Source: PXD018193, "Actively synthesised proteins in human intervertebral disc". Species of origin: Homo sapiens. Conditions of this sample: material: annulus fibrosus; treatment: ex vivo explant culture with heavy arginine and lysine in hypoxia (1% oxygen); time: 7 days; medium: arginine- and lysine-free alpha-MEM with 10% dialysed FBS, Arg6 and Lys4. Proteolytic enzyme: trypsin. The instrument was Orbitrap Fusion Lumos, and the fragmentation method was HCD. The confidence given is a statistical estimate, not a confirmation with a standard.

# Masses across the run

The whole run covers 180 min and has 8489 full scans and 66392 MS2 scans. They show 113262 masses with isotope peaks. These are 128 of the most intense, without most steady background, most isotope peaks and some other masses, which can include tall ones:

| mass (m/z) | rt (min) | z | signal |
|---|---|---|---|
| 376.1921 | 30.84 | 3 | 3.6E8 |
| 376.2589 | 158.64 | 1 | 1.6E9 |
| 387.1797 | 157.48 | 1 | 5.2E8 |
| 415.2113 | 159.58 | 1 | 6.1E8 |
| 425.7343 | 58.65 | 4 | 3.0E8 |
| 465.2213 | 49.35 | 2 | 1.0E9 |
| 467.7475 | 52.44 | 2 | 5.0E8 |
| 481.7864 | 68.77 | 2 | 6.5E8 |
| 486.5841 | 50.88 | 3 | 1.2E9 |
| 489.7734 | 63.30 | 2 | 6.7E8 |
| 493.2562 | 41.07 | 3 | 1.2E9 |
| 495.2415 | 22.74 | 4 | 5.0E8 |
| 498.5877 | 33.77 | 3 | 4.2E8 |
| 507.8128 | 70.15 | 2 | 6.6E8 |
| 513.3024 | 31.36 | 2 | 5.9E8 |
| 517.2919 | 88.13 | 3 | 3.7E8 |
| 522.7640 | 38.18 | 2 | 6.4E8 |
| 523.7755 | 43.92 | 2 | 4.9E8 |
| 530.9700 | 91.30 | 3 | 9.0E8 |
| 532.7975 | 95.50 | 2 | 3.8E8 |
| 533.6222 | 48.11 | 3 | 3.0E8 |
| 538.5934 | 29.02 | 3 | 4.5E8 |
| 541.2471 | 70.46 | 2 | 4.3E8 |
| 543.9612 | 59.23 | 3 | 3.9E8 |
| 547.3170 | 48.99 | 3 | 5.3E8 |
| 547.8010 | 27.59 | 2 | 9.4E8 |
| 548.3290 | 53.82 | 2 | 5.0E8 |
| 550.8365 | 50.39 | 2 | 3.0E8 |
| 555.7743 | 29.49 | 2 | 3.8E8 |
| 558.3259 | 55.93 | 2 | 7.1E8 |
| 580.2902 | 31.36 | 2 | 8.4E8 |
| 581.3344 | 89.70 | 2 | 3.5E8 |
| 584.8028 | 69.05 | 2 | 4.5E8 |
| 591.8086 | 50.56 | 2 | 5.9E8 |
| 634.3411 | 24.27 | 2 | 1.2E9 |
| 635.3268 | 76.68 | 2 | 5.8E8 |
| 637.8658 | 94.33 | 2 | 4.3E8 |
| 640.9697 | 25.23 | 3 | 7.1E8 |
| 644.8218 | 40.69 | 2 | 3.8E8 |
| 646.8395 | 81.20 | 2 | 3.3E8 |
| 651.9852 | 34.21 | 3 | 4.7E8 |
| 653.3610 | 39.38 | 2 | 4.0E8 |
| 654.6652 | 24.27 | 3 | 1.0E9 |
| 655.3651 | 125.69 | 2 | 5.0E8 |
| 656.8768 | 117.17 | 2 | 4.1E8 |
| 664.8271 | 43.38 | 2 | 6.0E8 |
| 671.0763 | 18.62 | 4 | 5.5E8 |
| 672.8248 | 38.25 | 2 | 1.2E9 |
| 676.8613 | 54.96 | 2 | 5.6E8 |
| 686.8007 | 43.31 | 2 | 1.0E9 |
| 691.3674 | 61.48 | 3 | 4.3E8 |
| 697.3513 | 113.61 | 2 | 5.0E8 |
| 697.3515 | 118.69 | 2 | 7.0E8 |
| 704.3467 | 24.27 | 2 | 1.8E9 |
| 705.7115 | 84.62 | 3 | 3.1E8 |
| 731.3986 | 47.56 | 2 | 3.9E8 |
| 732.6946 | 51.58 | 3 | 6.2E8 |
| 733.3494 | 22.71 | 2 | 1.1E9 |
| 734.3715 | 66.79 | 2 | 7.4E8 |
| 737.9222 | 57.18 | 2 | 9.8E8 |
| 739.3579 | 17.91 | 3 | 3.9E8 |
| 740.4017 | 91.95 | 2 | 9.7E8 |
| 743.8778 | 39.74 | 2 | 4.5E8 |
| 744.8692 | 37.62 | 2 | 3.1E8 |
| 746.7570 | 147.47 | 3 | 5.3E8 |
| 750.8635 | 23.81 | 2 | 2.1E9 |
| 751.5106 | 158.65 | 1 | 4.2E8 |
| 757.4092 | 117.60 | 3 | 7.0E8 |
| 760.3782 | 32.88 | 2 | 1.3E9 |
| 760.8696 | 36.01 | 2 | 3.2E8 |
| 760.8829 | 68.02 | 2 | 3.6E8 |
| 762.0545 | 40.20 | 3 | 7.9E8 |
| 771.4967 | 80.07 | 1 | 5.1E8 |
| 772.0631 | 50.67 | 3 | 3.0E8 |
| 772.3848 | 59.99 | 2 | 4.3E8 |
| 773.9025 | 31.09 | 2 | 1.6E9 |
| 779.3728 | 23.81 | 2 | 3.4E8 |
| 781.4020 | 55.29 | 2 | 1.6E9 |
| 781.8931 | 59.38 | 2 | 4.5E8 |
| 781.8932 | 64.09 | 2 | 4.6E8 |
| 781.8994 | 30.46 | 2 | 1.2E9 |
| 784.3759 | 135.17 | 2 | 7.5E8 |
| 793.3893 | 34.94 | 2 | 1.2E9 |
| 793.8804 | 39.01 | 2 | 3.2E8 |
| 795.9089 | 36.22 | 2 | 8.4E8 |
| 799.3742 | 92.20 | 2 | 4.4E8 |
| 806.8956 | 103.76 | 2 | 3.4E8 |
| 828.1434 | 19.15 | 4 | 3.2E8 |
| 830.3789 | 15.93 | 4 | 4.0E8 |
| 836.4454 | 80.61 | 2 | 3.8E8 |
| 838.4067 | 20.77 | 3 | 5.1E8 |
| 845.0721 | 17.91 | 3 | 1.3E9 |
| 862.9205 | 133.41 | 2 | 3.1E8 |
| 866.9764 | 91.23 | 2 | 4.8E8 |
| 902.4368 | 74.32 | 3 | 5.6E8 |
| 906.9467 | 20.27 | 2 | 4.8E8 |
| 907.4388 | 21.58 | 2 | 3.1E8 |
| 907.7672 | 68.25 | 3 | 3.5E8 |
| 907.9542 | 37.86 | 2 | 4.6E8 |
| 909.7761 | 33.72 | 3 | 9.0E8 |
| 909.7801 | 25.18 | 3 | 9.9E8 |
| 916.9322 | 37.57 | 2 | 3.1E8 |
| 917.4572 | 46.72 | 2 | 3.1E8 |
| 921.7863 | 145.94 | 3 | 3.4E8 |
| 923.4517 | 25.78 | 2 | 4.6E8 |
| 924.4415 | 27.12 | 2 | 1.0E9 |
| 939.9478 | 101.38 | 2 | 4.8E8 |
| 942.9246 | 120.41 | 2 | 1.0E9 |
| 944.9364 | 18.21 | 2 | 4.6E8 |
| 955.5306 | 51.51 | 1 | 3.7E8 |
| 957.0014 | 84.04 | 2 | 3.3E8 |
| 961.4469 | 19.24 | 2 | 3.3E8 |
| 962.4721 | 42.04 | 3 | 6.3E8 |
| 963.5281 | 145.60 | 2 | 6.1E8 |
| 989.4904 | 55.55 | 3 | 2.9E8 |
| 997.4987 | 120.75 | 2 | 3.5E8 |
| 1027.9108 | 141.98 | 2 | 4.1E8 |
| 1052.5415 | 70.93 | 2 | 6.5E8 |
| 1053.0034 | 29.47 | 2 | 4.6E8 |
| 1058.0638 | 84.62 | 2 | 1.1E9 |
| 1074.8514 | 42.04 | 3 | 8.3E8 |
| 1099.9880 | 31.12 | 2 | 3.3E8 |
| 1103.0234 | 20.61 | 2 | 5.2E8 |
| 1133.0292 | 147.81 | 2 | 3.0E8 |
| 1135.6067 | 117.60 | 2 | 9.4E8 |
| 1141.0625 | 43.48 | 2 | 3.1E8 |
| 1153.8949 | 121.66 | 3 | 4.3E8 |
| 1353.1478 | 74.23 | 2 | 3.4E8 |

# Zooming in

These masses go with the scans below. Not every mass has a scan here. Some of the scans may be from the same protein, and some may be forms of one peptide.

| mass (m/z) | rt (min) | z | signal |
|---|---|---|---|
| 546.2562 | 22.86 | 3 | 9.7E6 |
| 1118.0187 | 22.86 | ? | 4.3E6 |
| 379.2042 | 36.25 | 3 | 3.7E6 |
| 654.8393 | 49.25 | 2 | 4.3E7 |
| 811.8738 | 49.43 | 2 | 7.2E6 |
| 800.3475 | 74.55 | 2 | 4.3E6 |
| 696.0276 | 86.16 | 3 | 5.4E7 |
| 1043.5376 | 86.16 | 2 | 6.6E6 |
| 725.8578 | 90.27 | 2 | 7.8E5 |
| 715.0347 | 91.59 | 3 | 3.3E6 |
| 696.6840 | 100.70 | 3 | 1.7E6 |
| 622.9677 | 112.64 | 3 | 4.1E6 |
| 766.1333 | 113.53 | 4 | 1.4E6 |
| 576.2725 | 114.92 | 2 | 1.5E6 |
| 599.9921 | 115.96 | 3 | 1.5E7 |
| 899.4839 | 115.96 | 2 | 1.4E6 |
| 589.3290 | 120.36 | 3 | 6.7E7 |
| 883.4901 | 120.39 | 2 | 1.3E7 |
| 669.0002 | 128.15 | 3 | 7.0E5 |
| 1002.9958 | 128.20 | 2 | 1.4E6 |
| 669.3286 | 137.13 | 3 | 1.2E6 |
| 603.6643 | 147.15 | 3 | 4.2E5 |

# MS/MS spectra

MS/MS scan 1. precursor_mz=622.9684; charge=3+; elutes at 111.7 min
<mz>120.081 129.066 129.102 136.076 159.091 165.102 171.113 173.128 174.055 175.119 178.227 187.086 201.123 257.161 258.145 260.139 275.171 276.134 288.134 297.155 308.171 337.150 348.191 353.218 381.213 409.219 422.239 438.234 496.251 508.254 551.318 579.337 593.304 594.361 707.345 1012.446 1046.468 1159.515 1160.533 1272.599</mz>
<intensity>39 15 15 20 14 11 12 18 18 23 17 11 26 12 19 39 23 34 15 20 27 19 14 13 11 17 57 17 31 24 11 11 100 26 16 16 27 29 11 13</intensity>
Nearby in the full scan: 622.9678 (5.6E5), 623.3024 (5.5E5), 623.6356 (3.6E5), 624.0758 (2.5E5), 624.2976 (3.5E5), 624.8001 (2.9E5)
Best candidate: TWGLHLFSW(diox)NPSYAR (0.90)
Peak assignments: immonium F at 120.081, immonium Y at 136.076, immonium W at 159.091, int(GL) at 171.113, y1 at 175.119, a2 at 260.139, b2 at 288.134, y5++ at 297.155, int(GLH) at 308.171, int(LFS) at 348.191, y3 at 409.219, y4 at 496.251, y12+++ at 508.254, y5 at 593.304, y6 at 707.345, y8 at 1012.446, y9 at 1159.515, y10 at 1272.599

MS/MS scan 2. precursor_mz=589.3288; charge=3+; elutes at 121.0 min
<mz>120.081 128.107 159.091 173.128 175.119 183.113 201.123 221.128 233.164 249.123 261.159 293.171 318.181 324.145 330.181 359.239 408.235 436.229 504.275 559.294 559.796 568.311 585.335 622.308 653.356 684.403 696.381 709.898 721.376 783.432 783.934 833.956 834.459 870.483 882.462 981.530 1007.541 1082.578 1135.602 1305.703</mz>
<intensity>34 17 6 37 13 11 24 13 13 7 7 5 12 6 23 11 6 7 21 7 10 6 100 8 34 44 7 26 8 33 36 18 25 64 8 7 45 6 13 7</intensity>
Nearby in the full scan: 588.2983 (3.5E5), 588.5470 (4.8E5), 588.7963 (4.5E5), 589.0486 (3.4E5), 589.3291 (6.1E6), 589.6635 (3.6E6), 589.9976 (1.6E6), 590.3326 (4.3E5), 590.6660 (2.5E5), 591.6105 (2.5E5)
Best candidate: VTFLGLQHWVPELAR (0.99)
Peak assignments: immonium F at 120.081, immonium W at 159.091, a2 at 173.128, y1 at 175.119, b2-H2O at 183.113, b2 at 201.123, int(TF-CO) at 221.128, int(FL-CO) at 233.164, int(TF) at 249.123, int(FL) at 261.159, y5++ at 293.171, int(FLG) at 318.181, int(HW) at 324.145, b3-H2O at 330.181, y3 at 359.239, int(GLQH) at 436.229, y8++ at 504.275, y9-H2O++ at 559.294, y9-H2O++ isotope at 559.796, y5 at 585.335, y11++ at 653.356, y6 at 684.403, y12++ at 709.898, y13++ at 783.432, y13++ isotope at 783.934, y14++ at 833.956, y14++ isotope at 834.459, y7 at 870.483, y8 at 1007.541, b9 at 1082.578, y9 at 1135.602, y11 at 1305.703

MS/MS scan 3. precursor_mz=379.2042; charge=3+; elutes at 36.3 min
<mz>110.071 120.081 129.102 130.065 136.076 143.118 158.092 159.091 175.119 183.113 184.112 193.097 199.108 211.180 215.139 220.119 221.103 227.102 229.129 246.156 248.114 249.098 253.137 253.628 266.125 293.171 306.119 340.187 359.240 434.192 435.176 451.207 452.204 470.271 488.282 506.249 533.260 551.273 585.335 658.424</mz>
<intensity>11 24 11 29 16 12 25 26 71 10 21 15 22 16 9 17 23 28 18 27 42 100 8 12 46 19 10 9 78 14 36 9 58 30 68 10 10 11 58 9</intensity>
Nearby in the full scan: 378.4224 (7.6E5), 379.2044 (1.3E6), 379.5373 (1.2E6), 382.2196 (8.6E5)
Relative to scan 2, the neutral mass is about 630.37 Da lighter. Shared peaks include that scan's y1, y3, y5 and y5++. Moved by the same mass: that scan's b9 to 452.204 (b3 here).
Best candidate: QHWVPELAR (0.99)
Peak assignments: immonium H at 110.071, y1-NH3 at 158.092, immonium W at 159.091, y1 at 175.119, int(PE-CO) at 199.108, int(PE) at 227.102, y2-NH3 at 229.129, y2 at 246.156, b2-H2O at 248.114, b2-NH3 at 249.098, b2 at 266.125, y5++ at 293.171, int(PEL) at 340.187, y3 at 359.240, b3-H2O at 434.192, b3-NH3 at 435.176, b3 at 452.204, y4-H2O at 470.271, y4 at 488.282, b4-H2O at 533.260, b4 at 551.273, y5 at 585.335

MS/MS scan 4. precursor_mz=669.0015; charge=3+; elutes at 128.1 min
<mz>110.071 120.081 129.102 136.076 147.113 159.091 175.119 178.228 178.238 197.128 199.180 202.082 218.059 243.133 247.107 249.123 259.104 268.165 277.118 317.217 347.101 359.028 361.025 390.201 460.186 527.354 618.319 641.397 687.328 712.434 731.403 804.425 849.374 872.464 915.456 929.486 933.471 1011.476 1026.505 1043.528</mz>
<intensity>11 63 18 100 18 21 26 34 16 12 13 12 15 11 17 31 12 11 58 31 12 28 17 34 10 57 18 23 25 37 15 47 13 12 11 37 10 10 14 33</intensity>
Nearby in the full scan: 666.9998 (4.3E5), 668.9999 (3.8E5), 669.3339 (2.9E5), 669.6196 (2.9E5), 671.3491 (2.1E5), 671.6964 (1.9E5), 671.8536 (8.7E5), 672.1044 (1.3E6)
Best candidate: FELLGC(cam)ELNGC(cam)ANPLGLK (0.99)
Peak assignments: immonium F at 120.081, y1-H2O at 129.102, y1 at 147.113, int(GC(cam)) at 218.059, int(EL) at 243.133, a2 at 249.123, int(PLG) at 268.165, b2 at 277.118, y3 at 317.217, int(GC(cam)E) at 347.101, b3 at 390.201, int(LGC(cam)E) at 460.186, y5 at 527.354, y6 at 641.397, y7 at 712.434, b7 at 849.374, y8 at 872.464, y9 at 929.486, y10-NH3 at 1026.505, y10 at 1043.528

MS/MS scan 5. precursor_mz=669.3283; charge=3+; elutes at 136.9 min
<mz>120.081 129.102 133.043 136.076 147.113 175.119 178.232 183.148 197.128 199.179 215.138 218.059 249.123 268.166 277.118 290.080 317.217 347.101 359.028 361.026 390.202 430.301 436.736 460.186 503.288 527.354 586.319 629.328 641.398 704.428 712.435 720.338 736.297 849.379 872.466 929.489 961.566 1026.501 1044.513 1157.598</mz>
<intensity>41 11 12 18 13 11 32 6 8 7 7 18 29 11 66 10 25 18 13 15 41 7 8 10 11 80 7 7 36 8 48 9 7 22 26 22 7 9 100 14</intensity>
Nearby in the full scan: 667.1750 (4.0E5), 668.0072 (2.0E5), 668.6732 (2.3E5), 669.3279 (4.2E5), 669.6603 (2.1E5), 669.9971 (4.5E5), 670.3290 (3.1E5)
Against scan 4, this peptide measures about 0.98 Da heavier. Shared peaks include scan 4's b7, y1, y3, y5, y6, y7, y8 and y9. Shifted by that mass: that scan's y10 to 1044.513.
Best candidate: FELLGC(cam)ELN(deam)GC(cam)ANPLGLK (0.99)
Peak assignments: immonium F at 120.081, y1-H2O at 129.102, immonium C(cam) at 133.043, y1 at 147.113, int(GC(cam)) at 218.059, a2 at 249.123, int(PLG) at 268.166, b2 at 277.118, int(C(cam)E) at 290.080, y3 at 317.217, int(GC(cam)E) at 347.101, b3 at 390.202, y4 at 430.301, y8++ at 436.736, int(LGC(cam)E) at 460.186, b4 at 503.288, y5 at 527.354, y6 at 641.398, y7 at 712.435, b6 at 720.338, b7 at 849.379, y8 at 872.466, y9 at 929.489, y10 at 1044.513, y11 at 1157.598

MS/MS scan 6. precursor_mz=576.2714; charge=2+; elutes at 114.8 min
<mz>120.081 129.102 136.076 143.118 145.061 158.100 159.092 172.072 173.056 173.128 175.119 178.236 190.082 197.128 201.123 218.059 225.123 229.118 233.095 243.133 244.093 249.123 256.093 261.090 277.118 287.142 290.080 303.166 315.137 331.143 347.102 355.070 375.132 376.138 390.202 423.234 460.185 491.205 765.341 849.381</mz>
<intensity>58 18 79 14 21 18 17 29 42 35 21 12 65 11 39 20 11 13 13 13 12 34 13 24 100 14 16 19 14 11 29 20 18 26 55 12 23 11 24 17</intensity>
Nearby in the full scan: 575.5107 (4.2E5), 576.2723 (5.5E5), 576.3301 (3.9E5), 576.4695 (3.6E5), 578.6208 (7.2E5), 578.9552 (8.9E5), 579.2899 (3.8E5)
Compared with scan 4, the neutral mass is about 853.45 Da lighter. The peaks in common include that scan's b2, b3 and b7.
Best candidate: FELLGC(cam)ELNG (0.70)
Peak assignments: immonium F at 120.081, y2-H2O at 172.072, y2-NH3 at 173.056, y2 at 190.082, a2 at 249.123, b2 at 277.118, y3 at 303.166, int(LGC(cam)) at 331.143, int(GC(cam)E) at 347.102, b3 at 390.202, int(LGC(cam)E) at 460.185, b7 at 849.381

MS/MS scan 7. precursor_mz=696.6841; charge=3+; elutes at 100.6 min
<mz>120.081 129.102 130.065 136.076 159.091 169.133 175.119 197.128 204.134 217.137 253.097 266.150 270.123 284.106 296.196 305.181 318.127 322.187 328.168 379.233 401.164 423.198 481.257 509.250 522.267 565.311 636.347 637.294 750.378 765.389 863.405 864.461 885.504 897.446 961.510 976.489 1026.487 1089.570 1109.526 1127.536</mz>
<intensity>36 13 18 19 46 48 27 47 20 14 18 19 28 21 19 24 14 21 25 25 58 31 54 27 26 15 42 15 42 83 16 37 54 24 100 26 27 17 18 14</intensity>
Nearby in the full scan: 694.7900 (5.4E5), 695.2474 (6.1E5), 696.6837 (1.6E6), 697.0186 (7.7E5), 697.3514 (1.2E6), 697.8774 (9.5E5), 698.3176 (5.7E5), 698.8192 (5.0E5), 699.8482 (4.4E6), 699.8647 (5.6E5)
Best candidate: N(deam)AVHVN(deam)LFETPVEAQYVR (0.95)
Peak assignments: immonium F at 120.081, immonium Y at 136.076, int(PV-CO) at 169.133, y1 at 175.119, int(PV) at 197.128, b4 at 423.198, y8++ at 481.257, b5 at 522.267, y4 at 565.311, y5 at 636.347, b6 at 637.294, b7 at 750.378, y6 at 765.389, y7 at 864.461, b8 at 897.446, y8 at 961.510, b9 at 1026.487, b10-H2O at 1109.526, b10 at 1127.536

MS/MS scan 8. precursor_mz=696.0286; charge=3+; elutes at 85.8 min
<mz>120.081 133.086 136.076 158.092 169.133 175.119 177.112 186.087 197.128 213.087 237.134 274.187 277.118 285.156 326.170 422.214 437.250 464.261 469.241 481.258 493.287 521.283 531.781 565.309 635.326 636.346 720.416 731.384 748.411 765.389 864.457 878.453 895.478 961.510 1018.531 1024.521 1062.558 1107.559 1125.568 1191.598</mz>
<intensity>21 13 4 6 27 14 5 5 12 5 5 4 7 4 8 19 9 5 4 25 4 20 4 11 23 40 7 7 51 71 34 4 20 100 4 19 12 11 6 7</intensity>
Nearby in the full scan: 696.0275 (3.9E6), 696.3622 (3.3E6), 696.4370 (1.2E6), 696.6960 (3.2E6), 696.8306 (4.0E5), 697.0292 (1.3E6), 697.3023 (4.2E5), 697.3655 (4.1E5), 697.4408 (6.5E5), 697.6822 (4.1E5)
Compared with scan 7, this peptide measures about 1.97 Da lighter. Recurring here: that scan's y1, y4, y5, y6, y7, y8 and y8++. Shifted by that mass: scan 7's b6 to 635.326, b7 to 748.411, b8 to 895.478, b9 to 1024.521, b10 to 1125.568.
Best candidate: NAVHVNLFETPVEAQYVR (0.99)
Peak assignments: immonium F at 120.081, immonium Y at 136.076, a2 at 158.092, int(PV-CO) at 169.133, y1 at 175.119, b2 at 186.087, int(PV) at 197.128, int(VH) at 237.134, y2 at 274.187, int(FE) at 277.118, b3 at 285.156, int(PVE) at 326.170, b4 at 422.214, y3 at 437.250, int(HVNL) at 464.261, y8++ at 481.258, a5 at 493.287, b5 at 521.283, y9++ at 531.781, y4 at 565.309, b6 at 635.326, y5 at 636.346, a7 at 720.416, b7-NH3 at 731.384, b7 at 748.411, y6 at 765.389, y7 at 864.457, b8-NH3 at 878.453, b8 at 895.478, y8 at 961.510, b9 at 1024.521, y9 at 1062.558, b10-H2O at 1107.559, b10 at 1125.568, y10 at 1191.598

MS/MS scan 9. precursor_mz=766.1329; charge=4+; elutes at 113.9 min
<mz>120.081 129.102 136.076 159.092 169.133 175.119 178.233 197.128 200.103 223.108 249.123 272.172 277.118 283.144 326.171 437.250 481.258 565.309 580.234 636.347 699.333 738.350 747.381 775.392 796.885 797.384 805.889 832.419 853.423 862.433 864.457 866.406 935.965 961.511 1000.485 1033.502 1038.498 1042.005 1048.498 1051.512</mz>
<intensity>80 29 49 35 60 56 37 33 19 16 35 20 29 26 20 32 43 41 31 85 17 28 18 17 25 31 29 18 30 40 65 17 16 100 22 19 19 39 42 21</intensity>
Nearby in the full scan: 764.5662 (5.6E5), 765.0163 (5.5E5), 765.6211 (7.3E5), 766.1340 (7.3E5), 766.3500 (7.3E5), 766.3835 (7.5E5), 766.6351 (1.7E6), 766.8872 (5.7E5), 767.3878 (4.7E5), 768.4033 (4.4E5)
Best candidate: EFVGNWN(deam)KNAVHVNLFETPVEAQYVR (0.30); alternatively EFVGN(deam)WNKNAVHVNLFETPVEAQYVR (0.25); alternatively EFVGNWNKN(deam)AVHVNLFETPVEAQYVR (0.25)
Peak assignments (top candidate): immonium F at 120.081, immonium Y at 136.076, immonium W at 159.092, int(PV-CO) at 169.133, y1 at 175.119, int(PV) at 197.128, int(AQ) at 200.103, a2 at 249.123, b2 at 277.118, int(PVE) at 326.171, y3 at 437.250, y8++ at 481.258, y4 at 565.309, y5 at 636.347, b12++ at 699.333, y6-H2O at 747.381, b14-H2O++ at 796.885, b14-H2O++ isotope at 797.384, b14++ at 805.889, b15-H2O++ at 853.423, b15++ at 862.433, y7 at 864.457, b16++ at 935.965, y8 at 961.511, b17++ at 1000.485, b18-H2O++ at 1042.005

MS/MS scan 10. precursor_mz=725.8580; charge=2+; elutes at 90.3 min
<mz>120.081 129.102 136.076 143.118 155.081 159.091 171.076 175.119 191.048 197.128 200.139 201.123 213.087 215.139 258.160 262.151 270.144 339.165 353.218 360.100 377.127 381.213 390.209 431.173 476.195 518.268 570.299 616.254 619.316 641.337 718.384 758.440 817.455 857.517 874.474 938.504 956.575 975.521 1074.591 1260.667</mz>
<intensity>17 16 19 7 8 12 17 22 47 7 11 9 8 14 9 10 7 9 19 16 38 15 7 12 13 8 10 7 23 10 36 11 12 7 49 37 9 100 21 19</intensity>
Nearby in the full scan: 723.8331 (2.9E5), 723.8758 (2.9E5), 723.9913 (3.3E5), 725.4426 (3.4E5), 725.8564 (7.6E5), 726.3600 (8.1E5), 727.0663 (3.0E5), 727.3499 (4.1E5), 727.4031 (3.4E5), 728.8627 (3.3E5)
Best candidate: (carb)-M(ox)WVTGVVTQGASR (0.90)
Peak assignments: immonium W at 159.091, y1 at 175.119, b1 at 191.048, int(VT) at 201.123, y2 at 262.151, b2 at 377.127, y4 at 390.209, b3 at 476.195, y5 at 518.268, b5-H2O at 616.254, y6 at 619.316, y7 at 718.384, y8 at 817.455, y9 at 874.474, y10 at 975.521, y11 at 1074.591, y12 at 1260.667

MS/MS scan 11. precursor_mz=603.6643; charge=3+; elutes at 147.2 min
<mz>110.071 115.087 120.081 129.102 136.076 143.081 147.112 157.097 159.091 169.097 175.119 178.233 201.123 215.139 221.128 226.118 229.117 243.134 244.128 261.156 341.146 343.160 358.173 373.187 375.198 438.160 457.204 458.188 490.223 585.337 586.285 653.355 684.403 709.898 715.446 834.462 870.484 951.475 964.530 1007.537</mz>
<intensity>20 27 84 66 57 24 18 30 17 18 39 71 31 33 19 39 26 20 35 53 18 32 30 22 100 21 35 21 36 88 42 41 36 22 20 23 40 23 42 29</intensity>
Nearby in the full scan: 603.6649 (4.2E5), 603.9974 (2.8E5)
Against scan 2, the neutral mass is about 43.01 Da heavier. Recurring here: scan 2's y1, y5, y6, y7, y8, y11++ and y12++. Shifted by that mass: that scan's b2 to 244.128.
Best candidate: (carb)-VTFLGLQHWVPELAR (0.85)
Peak assignments: immonium H at 110.071, a1 at 115.087, immonium F at 120.081, b1 at 143.081, immonium W at 159.091, y1 at 175.119, b2-H2O at 226.118, b2 at 244.128, b3-H2O at 373.187, y5 at 585.337, y11++ at 653.355, y6 at 684.403, y12++ at 709.898, y7 at 870.484, y8 at 1007.537

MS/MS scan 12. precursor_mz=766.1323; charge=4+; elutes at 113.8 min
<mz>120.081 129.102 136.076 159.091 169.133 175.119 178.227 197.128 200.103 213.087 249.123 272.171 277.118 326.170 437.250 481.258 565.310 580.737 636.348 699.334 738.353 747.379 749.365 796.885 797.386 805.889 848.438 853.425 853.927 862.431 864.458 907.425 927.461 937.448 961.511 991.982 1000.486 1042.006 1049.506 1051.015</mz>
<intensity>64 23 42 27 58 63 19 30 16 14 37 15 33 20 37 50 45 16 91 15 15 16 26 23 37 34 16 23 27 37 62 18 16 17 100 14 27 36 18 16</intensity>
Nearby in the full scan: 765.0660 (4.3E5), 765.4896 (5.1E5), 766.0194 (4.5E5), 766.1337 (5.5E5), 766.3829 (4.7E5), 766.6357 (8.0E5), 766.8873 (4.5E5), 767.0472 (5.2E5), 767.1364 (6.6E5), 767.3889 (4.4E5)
Best candidate: EFVGNWN(deam)KNAVHVNLFETPVEAQYVR (0.30); alternatively EFVGNWNKN(deam)AVHVNLFETPVEAQYVR (0.25); alternatively EFVGN(deam)WNKNAVHVNLFETPVEAQYVR (0.25)
Peak assignments (top candidate): immonium F at 120.081, immonium Y at 136.076, immonium W at 159.091, int(PV-CO) at 169.133, y1 at 175.119, int(PV) at 197.128, int(AQ) at 200.103, a2 at 249.123, b2 at 277.118, int(PVE) at 326.170, y3 at 437.250, y8++ at 481.258, y4 at 565.310, y5 at 636.348, b12++ at 699.334, y6-H2O at 747.379, b14-H2O++ at 796.885, b14-H2O++ isotope at 797.386, b14++ at 805.889, b15-H2O++ at 853.425, b15-H2O++ isotope at 853.927, b15++ at 862.431, y7 at 864.458, y8 at 961.511, b17-NH3++ at 991.982, b17++ at 1000.486, b18-H2O++ at 1042.006, b18++ at 1051.015

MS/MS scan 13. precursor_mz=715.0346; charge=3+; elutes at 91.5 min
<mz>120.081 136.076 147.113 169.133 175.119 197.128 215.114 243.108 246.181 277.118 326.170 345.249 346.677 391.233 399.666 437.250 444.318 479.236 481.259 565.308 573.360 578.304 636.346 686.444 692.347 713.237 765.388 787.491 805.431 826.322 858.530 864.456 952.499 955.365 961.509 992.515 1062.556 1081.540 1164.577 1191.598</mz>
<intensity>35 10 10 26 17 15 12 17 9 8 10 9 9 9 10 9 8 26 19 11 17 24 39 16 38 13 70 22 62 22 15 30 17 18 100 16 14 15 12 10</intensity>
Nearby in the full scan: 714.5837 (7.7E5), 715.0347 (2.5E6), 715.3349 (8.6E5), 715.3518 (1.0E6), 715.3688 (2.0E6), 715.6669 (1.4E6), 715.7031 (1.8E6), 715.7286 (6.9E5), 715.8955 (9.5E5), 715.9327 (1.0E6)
Compared with scan 8, this peptide measures about 57.02 Da heavier. The peaks in common include that scan's y4, y5, y6, y7, y8, y8++, y9 and y10. Shifted by that mass: that scan's b2 to 243.108, b4 to 479.236, b5 to 578.304, b6 to 692.347, b7 to 805.431.
Best candidate: (cam)-NAVHVNLFETPVEAQYVR (0.70)
Peak assignments: immonium F at 120.081, immonium Y at 136.076, int(PV-CO) at 169.133, y1 at 175.119, int(PV) at 197.128, a2 at 215.114, b2 at 243.108, int(FE) at 277.118, int(PVE) at 326.170, b6++ at 346.677, y3 at 437.250, b4 at 479.236, y8++ at 481.259, y4 at 565.308, b5 at 578.304, y5 at 636.346, b6 at 692.347, y6 at 765.388, b7 at 805.431, y7 at 864.456, b8 at 952.499, y8 at 961.509, y9 at 1062.556, b9 at 1081.540, b10-H2O at 1164.577, y10 at 1191.598

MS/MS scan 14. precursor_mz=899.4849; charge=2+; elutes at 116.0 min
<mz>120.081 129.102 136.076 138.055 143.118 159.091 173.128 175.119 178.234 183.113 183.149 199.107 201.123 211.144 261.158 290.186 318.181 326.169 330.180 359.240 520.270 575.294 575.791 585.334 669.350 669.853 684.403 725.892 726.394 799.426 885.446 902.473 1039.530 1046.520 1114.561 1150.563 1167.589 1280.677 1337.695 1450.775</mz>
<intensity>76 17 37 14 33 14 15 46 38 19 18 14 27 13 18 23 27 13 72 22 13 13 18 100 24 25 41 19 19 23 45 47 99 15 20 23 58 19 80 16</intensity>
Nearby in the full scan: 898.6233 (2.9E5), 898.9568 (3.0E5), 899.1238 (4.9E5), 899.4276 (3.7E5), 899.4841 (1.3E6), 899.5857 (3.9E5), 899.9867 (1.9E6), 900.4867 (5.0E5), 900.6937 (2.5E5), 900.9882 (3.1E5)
Relative to scan 2, the neutral mass is about 31.99 Da heavier. Recurring here: that scan's b2, y1, y3, y5 and y6. Moved by the same mass, divided by the ion's charge: that scan's b9 to 1114.561, y7 to 902.473, y8 to 1039.530, y8++ to 520.270, y9 to 1167.589.
Best candidate: VTFLGLQHW(diox)VPELAR (0.90)
Peak assignments: immonium F at 120.081, immonium W at 159.091, a2 at 173.128, y1 at 175.119, b2-H2O at 183.113, b2 at 201.123, int(FL) at 261.158, int(FLG) at 318.181, int(VPE) at 326.169, b3-H2O at 330.180, y3 at 359.240, y8++ at 520.270, y9-H2O++ at 575.294, y9-H2O++ isotope at 575.791, y5 at 585.334, y11++ at 669.350, y11++ isotope at 669.853, y6 at 684.403, y12++ at 725.892, y12++ isotope at 726.394, y13++ at 799.426, y7-NH3 at 885.446, y7 at 902.473, y8 at 1039.530, b9 at 1114.561, y9-NH3 at 1150.563, y9 at 1167.589, y10 at 1280.677, y11 at 1337.695, y12 at 1450.775

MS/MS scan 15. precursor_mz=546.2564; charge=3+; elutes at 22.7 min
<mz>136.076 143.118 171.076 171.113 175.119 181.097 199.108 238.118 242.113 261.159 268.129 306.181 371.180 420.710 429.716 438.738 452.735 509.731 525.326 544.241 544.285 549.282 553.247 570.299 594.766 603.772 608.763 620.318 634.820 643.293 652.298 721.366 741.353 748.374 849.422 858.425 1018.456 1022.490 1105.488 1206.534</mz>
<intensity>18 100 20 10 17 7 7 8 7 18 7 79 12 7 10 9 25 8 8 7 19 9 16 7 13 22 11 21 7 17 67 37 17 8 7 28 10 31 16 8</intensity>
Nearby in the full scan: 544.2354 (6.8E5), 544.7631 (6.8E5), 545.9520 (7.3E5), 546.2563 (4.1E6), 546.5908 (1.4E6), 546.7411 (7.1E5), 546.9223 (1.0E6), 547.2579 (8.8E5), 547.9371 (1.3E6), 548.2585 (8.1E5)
Best candidate: (cam)-LYPTSC(cam)HTAC(cam)TLR (0.85)
Peak assignments: immonium Y at 136.076, a1 at 143.118, b1 at 171.113, y1 at 175.119, int(PT-H2O) at 181.097, int(PT) at 199.108, a2 at 306.181, y7-H2O++ at 420.710, y7++ at 429.716, y8++ at 509.731, y9-H2O++ at 544.241, y4 at 549.282, y9++ at 553.247, y10-H2O++ at 594.766, y10++ at 603.772, y5 at 620.318, y11-H2O++ at 643.293, y11++ at 652.298, y6 at 721.366, y7 at 858.425, y8 at 1018.456, y9 at 1105.488, y10 at 1206.534

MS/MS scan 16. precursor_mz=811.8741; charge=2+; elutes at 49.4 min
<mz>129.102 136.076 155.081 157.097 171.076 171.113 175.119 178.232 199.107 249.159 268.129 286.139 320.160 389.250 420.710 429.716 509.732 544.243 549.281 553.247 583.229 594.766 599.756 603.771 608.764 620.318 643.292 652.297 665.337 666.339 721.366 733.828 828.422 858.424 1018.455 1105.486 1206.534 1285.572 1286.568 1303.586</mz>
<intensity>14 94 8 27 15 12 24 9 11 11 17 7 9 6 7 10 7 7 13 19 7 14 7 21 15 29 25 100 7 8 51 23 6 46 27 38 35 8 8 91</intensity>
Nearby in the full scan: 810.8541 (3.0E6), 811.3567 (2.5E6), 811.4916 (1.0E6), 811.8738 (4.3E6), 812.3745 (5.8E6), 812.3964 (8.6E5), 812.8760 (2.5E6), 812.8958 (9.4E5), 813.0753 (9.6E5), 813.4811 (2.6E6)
Relative to scan 15, the neutral mass is about 14.01 Da lighter. Recurring here: that scan's y7++, y8, y8++, y9, y9++, y10, y10++ and y11++. Shifted by that mass: scan 15's b1 to 157.097.
Best candidate: (carb)-LYPTSC(cam)HTAC(cam)TLR (0.85)
Peak assignments: a1 at 129.102, immonium Y at 136.076, b1 at 157.097, int(PT-CO) at 171.113, y1 at 175.119, int(PT) at 199.107, int(PTS-H2O) at 268.129, int(PTS) at 286.139, b2 at 320.160, y3 at 389.250, y7-H2O++ at 420.710, y7++ at 429.716, y8++ at 509.732, y9-H2O++ at 544.243, y4 at 549.281, y9++ at 553.247, int(PTSC(cam)H) at 583.229, y10-H2O++ at 594.766, y10++ at 603.771, y5 at 620.318, y11-H2O++ at 643.292, y11++ at 652.297, y6 at 721.366, y12++ at 733.828, y7 at 858.424, y8 at 1018.455, y9 at 1105.486, y10 at 1206.534, y11-H2O at 1285.572, y11-NH3 at 1286.568, y11 at 1303.586

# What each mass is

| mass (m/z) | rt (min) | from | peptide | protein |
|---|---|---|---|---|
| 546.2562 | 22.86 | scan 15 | (cam)-LYPTSC(cam)HTAC(cam)TLR | MFGE8 |
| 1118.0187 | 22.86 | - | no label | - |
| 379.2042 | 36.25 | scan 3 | QHWVPELAR | MFGE8 |
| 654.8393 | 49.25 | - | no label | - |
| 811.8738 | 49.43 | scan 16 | (carb)-LYPTSC(cam)HTAC(cam)TLR | MFGE8 |
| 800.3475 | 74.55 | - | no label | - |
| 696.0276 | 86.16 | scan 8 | NAVHVNLFETPVEAQYVR | MFGE8 |
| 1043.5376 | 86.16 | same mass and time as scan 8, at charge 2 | NAVHVNLFETPVEAQYVR | MFGE8 |
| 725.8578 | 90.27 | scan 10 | (carb)-M(ox)WVTGVVTQGASR | MFGE8 |
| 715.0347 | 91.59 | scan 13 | (cam)-NAVHVNLFETPVEAQYVR (uncertain) | MFGE8, if the peptide is right |
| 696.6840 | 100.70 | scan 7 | N(deam)AVHVN(deam)LFETPVEAQYVR | MFGE8 |
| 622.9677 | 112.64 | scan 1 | TWGLHLFSW(diox)NPSYAR | MFGE8 |
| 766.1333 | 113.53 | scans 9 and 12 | EFVGNWN(deam)KNAVHVNLFETPVEAQYVR (site uncertain) | MFGE8 |
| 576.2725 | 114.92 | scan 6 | FELLGC(cam)ELNG (uncertain) | MFGE8, if the peptide is right |
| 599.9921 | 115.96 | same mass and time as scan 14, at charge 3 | VTFLGLQHW(diox)VPELAR | MFGE8 |
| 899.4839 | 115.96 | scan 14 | VTFLGLQHW(diox)VPELAR | MFGE8 |
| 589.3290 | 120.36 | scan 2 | VTFLGLQHWVPELAR | MFGE8 |
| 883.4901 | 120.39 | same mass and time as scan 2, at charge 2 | VTFLGLQHWVPELAR | MFGE8 |
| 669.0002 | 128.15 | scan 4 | FELLGC(cam)ELNGC(cam)ANPLGLK | MFGE8 |
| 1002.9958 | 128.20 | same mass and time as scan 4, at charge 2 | FELLGC(cam)ELNGC(cam)ANPLGLK | MFGE8 |
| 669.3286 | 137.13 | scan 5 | FELLGC(cam)ELN(deam)GC(cam)ANPLGLK | MFGE8 |
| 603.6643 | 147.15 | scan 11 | (carb)-VTFLGLQHWVPELAR | MFGE8 |

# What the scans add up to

- Scans 1, 2, 3, 4, 5, 7, 8, 9, 10, 11, 12, 14, 15 and 16: 8 peptides of Lactadherin (MFGE8, Q08431). These scans cover residues 93-107, 136-148, 181-237 and 254-268 of its 387 residues. Scans 6 and 13 may belong here too.